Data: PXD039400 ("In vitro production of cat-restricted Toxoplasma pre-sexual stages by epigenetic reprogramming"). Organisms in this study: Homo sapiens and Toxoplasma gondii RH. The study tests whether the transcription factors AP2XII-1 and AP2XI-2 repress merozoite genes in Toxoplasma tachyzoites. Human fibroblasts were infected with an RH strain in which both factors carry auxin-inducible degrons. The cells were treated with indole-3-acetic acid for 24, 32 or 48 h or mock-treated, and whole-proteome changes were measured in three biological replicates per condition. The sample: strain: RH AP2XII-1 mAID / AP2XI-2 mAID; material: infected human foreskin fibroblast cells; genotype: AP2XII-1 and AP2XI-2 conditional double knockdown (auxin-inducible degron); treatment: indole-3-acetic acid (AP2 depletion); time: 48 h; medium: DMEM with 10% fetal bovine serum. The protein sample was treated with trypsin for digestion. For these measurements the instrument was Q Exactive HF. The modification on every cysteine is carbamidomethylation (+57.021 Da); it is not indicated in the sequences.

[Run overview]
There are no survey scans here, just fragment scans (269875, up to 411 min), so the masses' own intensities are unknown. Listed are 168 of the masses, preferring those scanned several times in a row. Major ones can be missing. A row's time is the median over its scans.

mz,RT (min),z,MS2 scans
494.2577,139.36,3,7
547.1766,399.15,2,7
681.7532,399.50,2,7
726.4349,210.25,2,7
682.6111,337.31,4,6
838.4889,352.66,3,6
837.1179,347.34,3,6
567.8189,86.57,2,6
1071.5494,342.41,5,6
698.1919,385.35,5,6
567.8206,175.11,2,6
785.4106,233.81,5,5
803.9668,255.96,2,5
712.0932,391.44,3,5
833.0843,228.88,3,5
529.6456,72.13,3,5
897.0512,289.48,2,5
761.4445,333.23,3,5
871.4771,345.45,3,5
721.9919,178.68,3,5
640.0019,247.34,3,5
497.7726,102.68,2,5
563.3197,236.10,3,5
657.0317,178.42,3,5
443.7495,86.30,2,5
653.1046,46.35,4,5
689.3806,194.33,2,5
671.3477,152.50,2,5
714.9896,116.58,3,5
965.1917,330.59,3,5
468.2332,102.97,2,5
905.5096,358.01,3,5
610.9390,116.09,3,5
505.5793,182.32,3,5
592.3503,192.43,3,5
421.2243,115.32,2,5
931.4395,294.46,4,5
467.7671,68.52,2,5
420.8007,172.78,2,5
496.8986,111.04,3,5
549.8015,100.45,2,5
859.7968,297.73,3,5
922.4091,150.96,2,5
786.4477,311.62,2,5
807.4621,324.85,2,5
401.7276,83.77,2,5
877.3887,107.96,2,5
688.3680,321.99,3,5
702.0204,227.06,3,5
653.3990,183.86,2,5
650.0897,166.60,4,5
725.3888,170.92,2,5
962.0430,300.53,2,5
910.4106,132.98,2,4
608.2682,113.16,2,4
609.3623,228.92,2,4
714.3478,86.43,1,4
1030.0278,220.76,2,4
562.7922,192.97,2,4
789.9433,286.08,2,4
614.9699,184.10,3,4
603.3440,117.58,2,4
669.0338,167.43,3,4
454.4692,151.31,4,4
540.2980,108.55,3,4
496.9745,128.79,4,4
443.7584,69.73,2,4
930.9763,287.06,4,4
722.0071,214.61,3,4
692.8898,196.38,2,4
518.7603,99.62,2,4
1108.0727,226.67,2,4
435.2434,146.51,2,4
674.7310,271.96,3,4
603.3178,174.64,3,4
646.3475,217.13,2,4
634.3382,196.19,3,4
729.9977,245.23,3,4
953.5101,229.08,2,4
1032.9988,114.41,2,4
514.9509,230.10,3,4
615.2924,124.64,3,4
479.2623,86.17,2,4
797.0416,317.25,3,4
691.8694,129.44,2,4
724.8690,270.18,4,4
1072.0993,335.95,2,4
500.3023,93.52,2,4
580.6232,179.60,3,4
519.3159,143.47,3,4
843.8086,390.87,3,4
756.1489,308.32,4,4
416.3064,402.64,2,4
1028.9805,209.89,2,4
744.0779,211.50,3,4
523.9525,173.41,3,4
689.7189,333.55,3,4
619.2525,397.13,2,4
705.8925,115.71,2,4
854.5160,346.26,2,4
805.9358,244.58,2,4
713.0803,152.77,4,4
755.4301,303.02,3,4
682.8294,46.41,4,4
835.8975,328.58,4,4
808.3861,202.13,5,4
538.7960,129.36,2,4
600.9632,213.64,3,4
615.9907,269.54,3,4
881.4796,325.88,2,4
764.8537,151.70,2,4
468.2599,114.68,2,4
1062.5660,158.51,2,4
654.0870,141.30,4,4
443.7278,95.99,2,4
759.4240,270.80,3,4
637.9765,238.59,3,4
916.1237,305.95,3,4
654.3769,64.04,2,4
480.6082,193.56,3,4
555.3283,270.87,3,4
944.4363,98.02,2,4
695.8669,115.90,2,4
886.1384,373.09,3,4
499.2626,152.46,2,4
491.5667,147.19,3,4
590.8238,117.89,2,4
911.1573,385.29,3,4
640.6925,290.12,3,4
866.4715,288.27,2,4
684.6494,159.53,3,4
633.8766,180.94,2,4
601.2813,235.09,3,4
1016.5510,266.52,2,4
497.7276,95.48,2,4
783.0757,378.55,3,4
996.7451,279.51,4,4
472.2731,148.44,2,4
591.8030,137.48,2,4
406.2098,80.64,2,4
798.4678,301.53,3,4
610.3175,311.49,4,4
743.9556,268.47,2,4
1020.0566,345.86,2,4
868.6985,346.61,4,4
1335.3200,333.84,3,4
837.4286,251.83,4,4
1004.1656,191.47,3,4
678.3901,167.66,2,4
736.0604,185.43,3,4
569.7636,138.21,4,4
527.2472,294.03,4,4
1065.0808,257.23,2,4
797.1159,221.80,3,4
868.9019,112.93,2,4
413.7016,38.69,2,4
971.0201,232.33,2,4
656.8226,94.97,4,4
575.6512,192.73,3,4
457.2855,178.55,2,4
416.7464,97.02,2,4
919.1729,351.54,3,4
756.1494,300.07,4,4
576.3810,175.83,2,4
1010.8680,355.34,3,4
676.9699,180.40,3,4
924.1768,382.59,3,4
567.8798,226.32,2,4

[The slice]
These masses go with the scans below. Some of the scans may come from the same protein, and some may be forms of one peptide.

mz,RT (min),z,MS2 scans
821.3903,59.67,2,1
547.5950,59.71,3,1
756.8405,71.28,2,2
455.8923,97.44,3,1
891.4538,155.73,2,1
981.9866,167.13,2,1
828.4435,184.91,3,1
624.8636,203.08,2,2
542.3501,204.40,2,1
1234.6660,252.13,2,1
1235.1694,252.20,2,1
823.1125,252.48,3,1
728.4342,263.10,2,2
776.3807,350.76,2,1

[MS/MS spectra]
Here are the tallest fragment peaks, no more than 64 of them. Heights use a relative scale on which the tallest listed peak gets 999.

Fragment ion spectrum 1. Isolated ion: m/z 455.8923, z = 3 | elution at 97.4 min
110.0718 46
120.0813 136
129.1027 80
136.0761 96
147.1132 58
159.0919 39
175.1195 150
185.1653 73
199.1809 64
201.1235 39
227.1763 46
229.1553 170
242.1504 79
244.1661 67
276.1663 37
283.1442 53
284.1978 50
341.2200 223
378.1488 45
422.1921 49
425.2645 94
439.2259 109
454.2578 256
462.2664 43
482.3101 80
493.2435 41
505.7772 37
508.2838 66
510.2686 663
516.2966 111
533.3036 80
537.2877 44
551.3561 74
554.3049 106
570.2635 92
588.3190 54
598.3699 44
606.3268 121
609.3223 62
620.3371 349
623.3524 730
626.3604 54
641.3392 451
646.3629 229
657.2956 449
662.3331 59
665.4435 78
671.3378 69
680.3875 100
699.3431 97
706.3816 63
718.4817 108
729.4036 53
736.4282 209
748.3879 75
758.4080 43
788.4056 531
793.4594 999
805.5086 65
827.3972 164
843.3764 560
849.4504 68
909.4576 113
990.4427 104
Marked peaks:
175.1195  y(1) +R
570.2635  y(4) +HEE
657.2956  y(5) +S
843.3764  y(6) +W
422.1921  y(6)++
990.4427  y(7) +F
185.1653  a(2)
110.0718  immonium H
120.0813  immonium F
136.0761  immonium Y
159.0919  immonium W
Top candidate: VIYFWSHEER (99%)
Protein: Phosphatidylinositol-specific phospholipase C X domain-containing protein (BN1205_100090, A0A125YNX4, Toxoplasma gondii)

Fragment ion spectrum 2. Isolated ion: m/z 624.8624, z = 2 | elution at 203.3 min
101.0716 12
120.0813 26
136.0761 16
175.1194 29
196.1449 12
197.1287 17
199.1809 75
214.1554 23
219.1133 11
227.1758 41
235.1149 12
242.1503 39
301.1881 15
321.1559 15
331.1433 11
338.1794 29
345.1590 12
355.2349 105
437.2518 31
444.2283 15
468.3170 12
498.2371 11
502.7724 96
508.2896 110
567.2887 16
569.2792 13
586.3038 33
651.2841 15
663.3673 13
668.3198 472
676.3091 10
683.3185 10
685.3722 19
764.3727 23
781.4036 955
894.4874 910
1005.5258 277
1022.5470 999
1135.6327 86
Marked peaks:
175.1194  y(1) +R
338.1794  y(2) +Y
437.2518  y(3) +V
508.2896  y(4) +A
668.3198  y(5) +C
781.4036  y(6) +L
894.4874  y(7) +I
1022.5470  y(8) +Q
1135.6327  y(9) +L
227.1758  b(2) +LL
355.2349  b(3) +Q
468.3170  b(4) +I
321.1559  y(2)-NH3
764.3727  y(6)-NH3
1005.5258  y(8)-NH3
199.1809  a(2)
214.1554  int(LQ-CO)
242.1503  int(LQ)
331.1433  int(CAV)
345.1590  int(LCA)
444.2283  int(LCAV)
101.0716  immonium Q
136.0761  immonium Y
Top candidate: LLQILCAVYR (99%)
Protein: HEAT repeat-containing protein (BN1205_026320, B6KJ39, Toxoplasma gondii)

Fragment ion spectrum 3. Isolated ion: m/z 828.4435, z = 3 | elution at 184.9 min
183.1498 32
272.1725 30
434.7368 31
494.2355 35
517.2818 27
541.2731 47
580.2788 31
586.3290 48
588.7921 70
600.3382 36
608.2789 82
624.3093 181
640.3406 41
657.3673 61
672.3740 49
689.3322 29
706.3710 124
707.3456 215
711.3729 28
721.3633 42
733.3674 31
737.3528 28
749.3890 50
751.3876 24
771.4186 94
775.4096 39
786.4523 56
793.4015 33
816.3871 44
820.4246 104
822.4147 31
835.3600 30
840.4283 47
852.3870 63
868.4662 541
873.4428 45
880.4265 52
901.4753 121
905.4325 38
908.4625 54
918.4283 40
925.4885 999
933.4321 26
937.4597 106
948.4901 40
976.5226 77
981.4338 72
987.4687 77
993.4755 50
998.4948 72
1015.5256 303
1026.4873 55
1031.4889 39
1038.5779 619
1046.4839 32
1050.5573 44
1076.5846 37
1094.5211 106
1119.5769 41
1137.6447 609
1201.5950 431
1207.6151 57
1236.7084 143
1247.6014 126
Marked peaks:
272.1725  y(2) +PR
586.3290  y(5) +SNL
657.3673  y(6) +A
771.4186  y(7) +N
868.4662  y(8) +P
434.7368  y(8)++
925.4885  y(9) +G
1038.5779  y(10) +L
1137.6447  y(11) +V
1236.7084  y(12) +V
608.2789  b(5)
707.3456  b(6) +V
820.4246  b(7) +L
948.4901  b(8) +Q
1247.6014  b(11) +NNA
640.3406  y(6)-NH3
908.4625  y(9)-NH3
689.3322  b(6)-H2O
580.2788  a(5)
Top candidate: FLM[+15.9949]EAVLQNNAVVLGPNASNLPR (99%)
Protein: HEAT repeat-containing protein (BN1205_026320, B6KJ39, Toxoplasma gondii)
Likely interfering peptide: ELPLWNDNNANLLK (2+, m/z 827.44): y(7) 786.4523, y(8) 901.4753, y(9) 1015.5256, y(10) 1201.5950

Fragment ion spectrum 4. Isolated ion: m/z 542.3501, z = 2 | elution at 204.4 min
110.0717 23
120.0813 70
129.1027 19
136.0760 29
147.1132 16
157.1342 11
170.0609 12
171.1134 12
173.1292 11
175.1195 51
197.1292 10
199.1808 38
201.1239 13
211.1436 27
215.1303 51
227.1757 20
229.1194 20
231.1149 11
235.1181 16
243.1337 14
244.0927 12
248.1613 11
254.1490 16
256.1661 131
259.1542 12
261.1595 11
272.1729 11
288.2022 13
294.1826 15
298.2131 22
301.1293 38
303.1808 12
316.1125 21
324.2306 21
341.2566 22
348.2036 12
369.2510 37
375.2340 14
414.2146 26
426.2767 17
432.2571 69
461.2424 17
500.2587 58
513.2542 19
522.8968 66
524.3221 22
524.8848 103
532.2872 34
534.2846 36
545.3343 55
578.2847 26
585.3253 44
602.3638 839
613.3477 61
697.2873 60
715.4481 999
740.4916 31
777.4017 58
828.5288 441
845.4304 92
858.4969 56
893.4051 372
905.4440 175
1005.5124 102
Marked peaks:
175.1195  y(1) +R
288.2022  y(2) +L
375.2340  y(3) +S
432.2571  y(4) +G
602.3638  y(6) +GL
715.4481  y(7) +L
828.5288  y(8) +L
256.1661  b(3) +AAL
369.2510  b(4) +L
341.2566  a(4)
171.1134  int(LG)
173.1292  int(SL-CO)
199.1808  int(LL-CO)
201.1239  int(SL)
227.1757  int(LL)
298.2131  int(ALL)
Top candidate: AALLLGLGSLR (99%)
Protein: Phosphatidylinositol-specific phospholipase C X domain-containing protein (BN1205_100090, A0A125YNX4, Toxoplasma gondii)

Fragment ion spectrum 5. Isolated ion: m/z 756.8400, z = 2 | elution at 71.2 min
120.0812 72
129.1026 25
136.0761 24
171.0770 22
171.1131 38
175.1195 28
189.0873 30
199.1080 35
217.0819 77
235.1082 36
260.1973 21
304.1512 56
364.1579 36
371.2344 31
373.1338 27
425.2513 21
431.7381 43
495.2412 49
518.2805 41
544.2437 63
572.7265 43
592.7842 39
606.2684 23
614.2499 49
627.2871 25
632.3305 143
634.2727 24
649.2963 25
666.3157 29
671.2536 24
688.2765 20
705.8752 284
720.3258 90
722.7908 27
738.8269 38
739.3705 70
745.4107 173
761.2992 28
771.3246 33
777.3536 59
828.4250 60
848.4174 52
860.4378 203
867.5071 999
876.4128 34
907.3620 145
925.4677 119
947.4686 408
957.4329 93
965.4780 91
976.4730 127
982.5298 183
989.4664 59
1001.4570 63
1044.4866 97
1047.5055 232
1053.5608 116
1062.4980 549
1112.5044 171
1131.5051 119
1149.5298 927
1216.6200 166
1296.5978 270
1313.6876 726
Marked peaks:
260.1973  y(2) +IK
518.2805  y(4) +EE
632.3305  y(5) +N
745.4107  y(6) +L
860.4378  y(7) +D
947.4686  y(8) +S
1062.4980  y(9) +D
1149.5298  y(10) +S
1296.5978  y(11) +F
217.0819  b(2) +TD
129.1026  y(1)-H2O
1044.4866  y(9)-H2O
189.0873  a(2)
373.1338  int(NEE)
120.0812  immonium F
Top candidate: TDFSDSDLNEEIK (99%)
Protein: HEAT repeat-containing protein (BN1205_026320, B6KJ39, Toxoplasma gondii)

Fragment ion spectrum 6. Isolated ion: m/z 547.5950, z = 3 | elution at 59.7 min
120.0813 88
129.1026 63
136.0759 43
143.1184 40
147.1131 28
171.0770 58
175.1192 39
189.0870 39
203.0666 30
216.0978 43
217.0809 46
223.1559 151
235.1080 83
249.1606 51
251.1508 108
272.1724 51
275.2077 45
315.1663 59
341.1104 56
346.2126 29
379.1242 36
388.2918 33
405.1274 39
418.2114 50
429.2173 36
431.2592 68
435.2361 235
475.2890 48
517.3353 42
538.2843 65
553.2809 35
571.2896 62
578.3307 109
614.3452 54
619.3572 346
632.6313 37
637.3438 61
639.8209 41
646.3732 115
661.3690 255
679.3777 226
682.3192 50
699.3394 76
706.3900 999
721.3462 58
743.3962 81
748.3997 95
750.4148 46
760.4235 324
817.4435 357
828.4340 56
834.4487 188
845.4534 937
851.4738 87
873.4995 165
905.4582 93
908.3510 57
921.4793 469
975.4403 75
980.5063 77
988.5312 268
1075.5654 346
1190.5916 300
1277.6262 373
Relative to scan 5, the neutral mass is about 128.10 Da heavier. The peaks in common include scan 5's b(2). Moved by the same mass: scan 5's y(2) to 388.2918 (y(3) here), y(4) to 646.3732 (y(5) here), y(5) to 760.4235 (y(6) here), y(6) to 873.4995 (y(7) here), y(7) to 988.5312 (y(8) here).
Marked peaks:
147.1131  y(1) +K
275.2077  y(2) +K
388.2918  y(3) +I
517.3353  y(4) +E
646.3732  y(5) +E
760.4235  y(6) +N
873.4995  y(7) +L
988.5312  y(8) +D
1075.5654  y(9) +S
538.2843  y(9)++
1190.5916  y(10) +D
1277.6262  y(11) +S
217.0809  b(2) +TD
129.1026  y(1)-H2O
743.3962  y(6)-NH3
189.0870  a(2)
405.1274  int(SDSD)
120.0813  immonium F
Top candidate: TDFSDSDLNEEIKK (99%)
Protein: HEAT repeat-containing protein (BN1205_026320, B6KJ39, Toxoplasma gondii)
Likely interfering peptide: GLSQSALPYR (2+, m/z 546.30): y(1) 175.1192, y(3) 435.2361, y(5) 619.3572, y(6) 706.3900, y(7) 834.4487, y(8) 921.4793

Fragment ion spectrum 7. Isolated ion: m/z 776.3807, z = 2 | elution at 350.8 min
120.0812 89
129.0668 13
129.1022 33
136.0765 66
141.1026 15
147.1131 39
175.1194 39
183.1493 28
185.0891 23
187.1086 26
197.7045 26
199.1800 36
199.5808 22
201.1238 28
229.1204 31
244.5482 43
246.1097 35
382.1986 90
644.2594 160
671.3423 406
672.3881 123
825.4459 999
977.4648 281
Marked peaks: nothing assigned
Top candidate: not identified

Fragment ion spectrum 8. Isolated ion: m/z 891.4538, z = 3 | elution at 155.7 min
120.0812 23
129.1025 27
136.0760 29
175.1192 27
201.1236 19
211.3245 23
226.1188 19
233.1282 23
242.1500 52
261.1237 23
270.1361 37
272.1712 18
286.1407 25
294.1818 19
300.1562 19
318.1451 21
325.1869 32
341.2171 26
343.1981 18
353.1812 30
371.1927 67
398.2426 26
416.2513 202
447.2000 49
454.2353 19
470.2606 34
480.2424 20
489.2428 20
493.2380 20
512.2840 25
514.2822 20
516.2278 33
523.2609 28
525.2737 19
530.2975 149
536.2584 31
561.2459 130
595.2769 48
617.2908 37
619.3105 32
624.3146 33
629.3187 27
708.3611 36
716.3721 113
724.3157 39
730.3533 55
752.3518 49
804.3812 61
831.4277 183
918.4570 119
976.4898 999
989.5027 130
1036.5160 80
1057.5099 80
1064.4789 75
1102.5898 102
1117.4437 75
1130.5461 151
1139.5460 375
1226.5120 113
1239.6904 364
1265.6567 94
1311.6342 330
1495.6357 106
Marked peaks: nothing assigned
Top candidate: unknown
Several fragments fit a peptide of similar m/z: AGLEVATYPYWNPATK (2+, m/z 890.95): b(3) 242.1500, b(4) 371.1927, y(4) 416.2513, b(5) 470.2606, y(6) 716.3721, y(8) 976.4898, y(9) 1139.5460, y(11) 1311.6342

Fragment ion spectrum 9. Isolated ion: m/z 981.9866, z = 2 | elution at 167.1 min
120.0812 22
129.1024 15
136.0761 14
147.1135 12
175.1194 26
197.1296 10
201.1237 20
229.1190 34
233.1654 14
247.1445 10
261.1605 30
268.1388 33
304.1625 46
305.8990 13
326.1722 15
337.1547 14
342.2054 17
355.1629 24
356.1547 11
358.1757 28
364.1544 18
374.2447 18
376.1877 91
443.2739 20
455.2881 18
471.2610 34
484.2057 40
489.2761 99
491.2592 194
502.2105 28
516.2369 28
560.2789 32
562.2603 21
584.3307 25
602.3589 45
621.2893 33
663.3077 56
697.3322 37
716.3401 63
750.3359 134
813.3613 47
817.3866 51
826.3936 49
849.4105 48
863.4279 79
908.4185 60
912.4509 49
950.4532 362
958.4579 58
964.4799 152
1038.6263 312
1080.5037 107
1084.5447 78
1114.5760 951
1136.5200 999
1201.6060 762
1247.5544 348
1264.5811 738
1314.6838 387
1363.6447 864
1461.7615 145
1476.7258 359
Marked peaks:
175.1194  y(1) +R
304.1625  y(2) +E
516.2369  y(4) +PD
1114.5760  y(10)
1201.6060  y(11) +S
1314.6838  y(12) +L
1461.7615  y(13) +F
502.2105  b(5)
849.4105  b(8) +FLS
355.1629  b(4)-H2O
484.2057  b(5)-H2O
120.0812  immonium F
Top candidate: SPTSEFLSPSLTLSPDER (90%)
Protein: Phosphatidylinositol-specific phospholipase C X domain-containing protein (BN1205_100090, A0A125YNX4, Toxoplasma gondii)

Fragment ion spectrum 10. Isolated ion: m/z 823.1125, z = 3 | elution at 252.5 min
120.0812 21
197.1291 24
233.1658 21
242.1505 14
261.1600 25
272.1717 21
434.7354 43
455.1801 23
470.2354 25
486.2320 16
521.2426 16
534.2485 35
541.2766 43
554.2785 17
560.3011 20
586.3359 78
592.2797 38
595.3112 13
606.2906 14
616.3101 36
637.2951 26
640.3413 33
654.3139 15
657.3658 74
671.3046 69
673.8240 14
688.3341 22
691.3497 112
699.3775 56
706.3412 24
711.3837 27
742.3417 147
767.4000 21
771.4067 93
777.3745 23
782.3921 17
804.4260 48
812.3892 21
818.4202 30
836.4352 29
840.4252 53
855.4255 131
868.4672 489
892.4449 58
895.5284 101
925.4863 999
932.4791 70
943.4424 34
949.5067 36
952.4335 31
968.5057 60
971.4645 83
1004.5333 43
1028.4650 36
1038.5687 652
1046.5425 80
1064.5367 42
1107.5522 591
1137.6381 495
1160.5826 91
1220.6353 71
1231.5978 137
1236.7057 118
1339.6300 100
Compared with scan 3, the neutral mass is about 15.99 Da lighter. Shared peaks include scan 3's y(6), y(7), y(8), y(8)++, y(9), y(10), y(11) and y(12). Shifted by that mass: that scan's b(5) to 592.2797, b(6) to 691.3497, b(7) to 804.4260, b(8) to 932.4791, b(11) to 1231.5978.
Marked peaks:
272.1717  y(2) +PR
586.3359  y(5) +SNL
657.3658  y(6) +A
771.4067  y(7) +N
868.4672  y(8) +P
434.7354  y(8)++
925.4863  y(9) +G
1038.5687  y(10) +L
1137.6381  y(11) +V
1236.7057  y(12) +V
261.1600  b(2) +FL
521.2426  b(4) +ME
592.2797  b(5) +A
691.3497  b(6) +V
804.4260  b(7) +L
932.4791  b(8) +Q
1046.5425  b(9) +N
1160.5826  b(10) +N
1231.5978  b(11) +A
640.3413  y(6)-NH3
233.1658  a(2)
242.1505  int(LQ)
470.2354  int(LQNN)
120.0812  immonium F
Top candidate: FLMEAVLQNNAVVLGPNASNLPR (99%)
Protein: HEAT repeat-containing protein (BN1205_026320, B6KJ39, Toxoplasma gondii)

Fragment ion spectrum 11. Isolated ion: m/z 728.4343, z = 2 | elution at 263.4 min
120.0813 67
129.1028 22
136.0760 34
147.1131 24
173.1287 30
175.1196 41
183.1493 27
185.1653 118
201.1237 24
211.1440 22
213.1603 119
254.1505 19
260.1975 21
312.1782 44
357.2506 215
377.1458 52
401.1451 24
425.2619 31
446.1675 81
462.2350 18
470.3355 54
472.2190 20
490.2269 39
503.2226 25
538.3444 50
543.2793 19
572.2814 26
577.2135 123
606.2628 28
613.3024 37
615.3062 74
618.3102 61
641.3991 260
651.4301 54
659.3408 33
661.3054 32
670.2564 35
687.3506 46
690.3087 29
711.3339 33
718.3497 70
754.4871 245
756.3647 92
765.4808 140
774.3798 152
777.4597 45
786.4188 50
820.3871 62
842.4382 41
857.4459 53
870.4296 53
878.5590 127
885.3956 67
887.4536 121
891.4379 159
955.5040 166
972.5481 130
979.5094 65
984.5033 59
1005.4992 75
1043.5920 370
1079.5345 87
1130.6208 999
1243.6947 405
Marked peaks:
147.1131  y(1) +K
260.1975  y(2) +L
357.2506  y(3) +P
470.3355  y(4) +L
641.3991  y(6) +GN
754.4871  y(7) +L
972.5481  y(8) +W[+31.9898]
1043.5920  y(9) +A
1130.6208  y(10) +S
213.1603  b(2) +VL
129.1028  y(1)-H2O
185.1653  a(2)
173.1287  int(LS-CO)
183.1493  int(LP-CO)
201.1237  int(LS)
211.1440  int(LP)
377.1458  int(SAW[+31.9898])
503.2226  int(W[+31.9898]LGN)
Top candidate: VLLSAW[+31.9898]LGNLPLK (90%)
Protein: HEAT repeat-containing protein (BN1205_026320, B6KJ39, Toxoplasma gondii)

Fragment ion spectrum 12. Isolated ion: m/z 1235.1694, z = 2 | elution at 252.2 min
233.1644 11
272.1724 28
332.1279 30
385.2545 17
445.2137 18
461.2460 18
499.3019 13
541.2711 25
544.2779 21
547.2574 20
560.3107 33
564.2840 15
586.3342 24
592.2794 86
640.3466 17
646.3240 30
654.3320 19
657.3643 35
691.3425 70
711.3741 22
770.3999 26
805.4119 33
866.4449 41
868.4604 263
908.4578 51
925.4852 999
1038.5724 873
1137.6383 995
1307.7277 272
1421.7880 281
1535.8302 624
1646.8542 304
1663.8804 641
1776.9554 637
Marked peaks:
272.1724  y(2) +PR
385.2545  y(3) +L
499.3019  y(4) +N
586.3342  y(5) +S
657.3643  y(6) +A
868.4604  y(8) +PN
925.4852  y(9) +G
1038.5724  y(10) +L
1137.6383  y(11) +V
1307.7277  y(13) +AV
1421.7880  y(14) +N
1535.8302  y(15) +N
1663.8804  y(16) +Q
1776.9554  y(17) +L
592.2794  b(5)
691.3425  b(6) +V
640.3466  y(6)-NH3
908.4578  y(9)-NH3
560.3107  y(11)-H2O++
1646.8542  y(16)-NH3
233.1644  a(2)
564.2840  a(5)
332.1279  int(MEA)
445.2137  int(LMEA)
Top candidate: FLMEAVLQNNAVVLGPNASNLPR picked at isotope +2 (99%)
Protein: HEAT repeat-containing protein (BN1205_026320, B6KJ39, Toxoplasma gondii)

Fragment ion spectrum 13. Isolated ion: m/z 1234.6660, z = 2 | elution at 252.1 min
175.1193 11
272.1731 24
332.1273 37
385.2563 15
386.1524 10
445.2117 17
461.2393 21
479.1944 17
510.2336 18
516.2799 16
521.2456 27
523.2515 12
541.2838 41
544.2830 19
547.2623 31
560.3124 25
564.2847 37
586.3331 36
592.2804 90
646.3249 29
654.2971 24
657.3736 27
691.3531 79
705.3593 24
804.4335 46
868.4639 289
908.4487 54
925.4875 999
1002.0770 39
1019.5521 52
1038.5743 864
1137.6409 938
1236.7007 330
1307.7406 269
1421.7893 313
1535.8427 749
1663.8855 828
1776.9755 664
Marked peaks:
175.1193  y(1) +R
272.1731  y(2) +P
385.2563  y(3) +L
586.3331  y(5) +SN
657.3736  y(6) +A
868.4639  y(8) +PN
925.4875  y(9) +G
1038.5743  y(10) +L
1137.6409  y(11) +V
1236.7007  y(12) +V
1307.7406  y(13) +A
1421.7893  y(14) +N
1535.8427  y(15) +N
1663.8855  y(16) +Q
1776.9755  y(17) +L
521.2456  b(4)
592.2804  b(5) +A
691.3531  b(6) +V
804.4335  b(7) +L
908.4487  y(9)-NH3
560.3124  y(11)-H2O++
564.2847  a(5)
332.1273  int(MEA)
445.2117  int(LMEA)
Top candidate: FLMEAVLQNNAVVLGPNASNLPR picked at isotope +1 (99%)
Protein: HEAT repeat-containing protein (BN1205_026320, B6KJ39, Toxoplasma gondii)

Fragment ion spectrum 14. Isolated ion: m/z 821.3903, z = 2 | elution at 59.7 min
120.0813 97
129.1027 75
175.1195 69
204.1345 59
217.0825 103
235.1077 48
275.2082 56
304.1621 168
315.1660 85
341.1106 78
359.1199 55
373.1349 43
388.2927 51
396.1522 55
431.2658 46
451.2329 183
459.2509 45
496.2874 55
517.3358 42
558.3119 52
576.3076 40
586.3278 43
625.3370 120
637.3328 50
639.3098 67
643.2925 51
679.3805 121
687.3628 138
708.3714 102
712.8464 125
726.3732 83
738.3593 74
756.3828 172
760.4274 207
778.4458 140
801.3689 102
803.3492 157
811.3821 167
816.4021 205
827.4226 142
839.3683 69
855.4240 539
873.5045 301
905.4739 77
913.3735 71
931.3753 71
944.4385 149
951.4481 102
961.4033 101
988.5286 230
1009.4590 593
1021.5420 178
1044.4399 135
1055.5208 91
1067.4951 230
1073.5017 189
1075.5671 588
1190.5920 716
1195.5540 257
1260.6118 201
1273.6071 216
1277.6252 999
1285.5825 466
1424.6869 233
Marked peaks:
275.2082  y(2) +KK
388.2927  y(3) +I
517.3358  y(4) +E
760.4274  y(6) +NE
873.5045  y(7) +L
988.5286  y(8) +D
1075.5671  y(9) +S
1190.5920  y(10) +D
1277.6252  y(11) +S
639.3098  y(11)++
1424.6869  y(12) +F
712.8464  y(12)++
217.0825  b(2) +TD
129.1027  y(1)-H2O
373.1349  int(NEE)
120.0813  immonium F
Top candidate: TDFSDSDLNEEIKK picked at isotope +1 (99%)
Protein: HEAT repeat-containing protein (BN1205_026320, B6KJ39, Toxoplasma gondii)

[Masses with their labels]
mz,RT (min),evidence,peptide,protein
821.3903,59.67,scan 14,TDFSDSDLNEEIKK picked at isotope +1,HEAT repeat-containing protein (B6KJ39)
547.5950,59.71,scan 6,TDFSDSDLNEEIKK,HEAT repeat-containing protein (B6KJ39)
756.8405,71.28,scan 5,TDFSDSDLNEEIK,HEAT repeat-containing protein (B6KJ39)
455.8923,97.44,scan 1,VIYFWSHEER,Phosphatidylinositol-specific phospholipase C X domain-containing protein (A0A125YNX4)
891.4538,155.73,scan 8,unknown,-
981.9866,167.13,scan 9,SPTSEFLSPSLTLSPDER,Phosphatidylinositol-specific phospholipase C X domain-containing protein (A0A125YNX4)
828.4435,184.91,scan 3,FLM[+15.9949]EAVLQNNAVVLGPNASNLPR,HEAT repeat-containing protein (B6KJ39)
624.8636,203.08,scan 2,LLQILCAVYR,HEAT repeat-containing protein (B6KJ39)
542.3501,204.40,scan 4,AALLLGLGSLR,Phosphatidylinositol-specific phospholipase C X domain-containing protein (A0A125YNX4)
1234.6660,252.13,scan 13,FLMEAVLQNNAVVLGPNASNLPR picked at isotope +1,HEAT repeat-containing protein (B6KJ39)
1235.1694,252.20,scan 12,FLMEAVLQNNAVVLGPNASNLPR picked at isotope +2,HEAT repeat-containing protein (B6KJ39)
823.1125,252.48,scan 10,FLMEAVLQNNAVVLGPNASNLPR,HEAT repeat-containing protein (B6KJ39)
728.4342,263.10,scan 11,VLLSAW[+31.9898]LGNLPLK,HEAT repeat-containing protein (B6KJ39)
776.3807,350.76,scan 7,unknown,-

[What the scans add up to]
- Scans 1, 4 and 9: 3 peptides of Phosphatidylinositol-specific phospholipase C X domain-containing protein (BN1205_100090, A0A125YNX4, Toxoplasma gondii). These scans cover residues 969-979, 1071-1080 and 1241-1258 of its 1521 residues.
- Scans 2, 3, 5, 6, 10, 11, 12, 13 and 14: 5 peptides of HEAT repeat-containing protein (BN1205_026320, B6KJ39, Toxoplasma gondii). These scans cover residues 1134-1146 and 1158-1204 of its 1238 residues.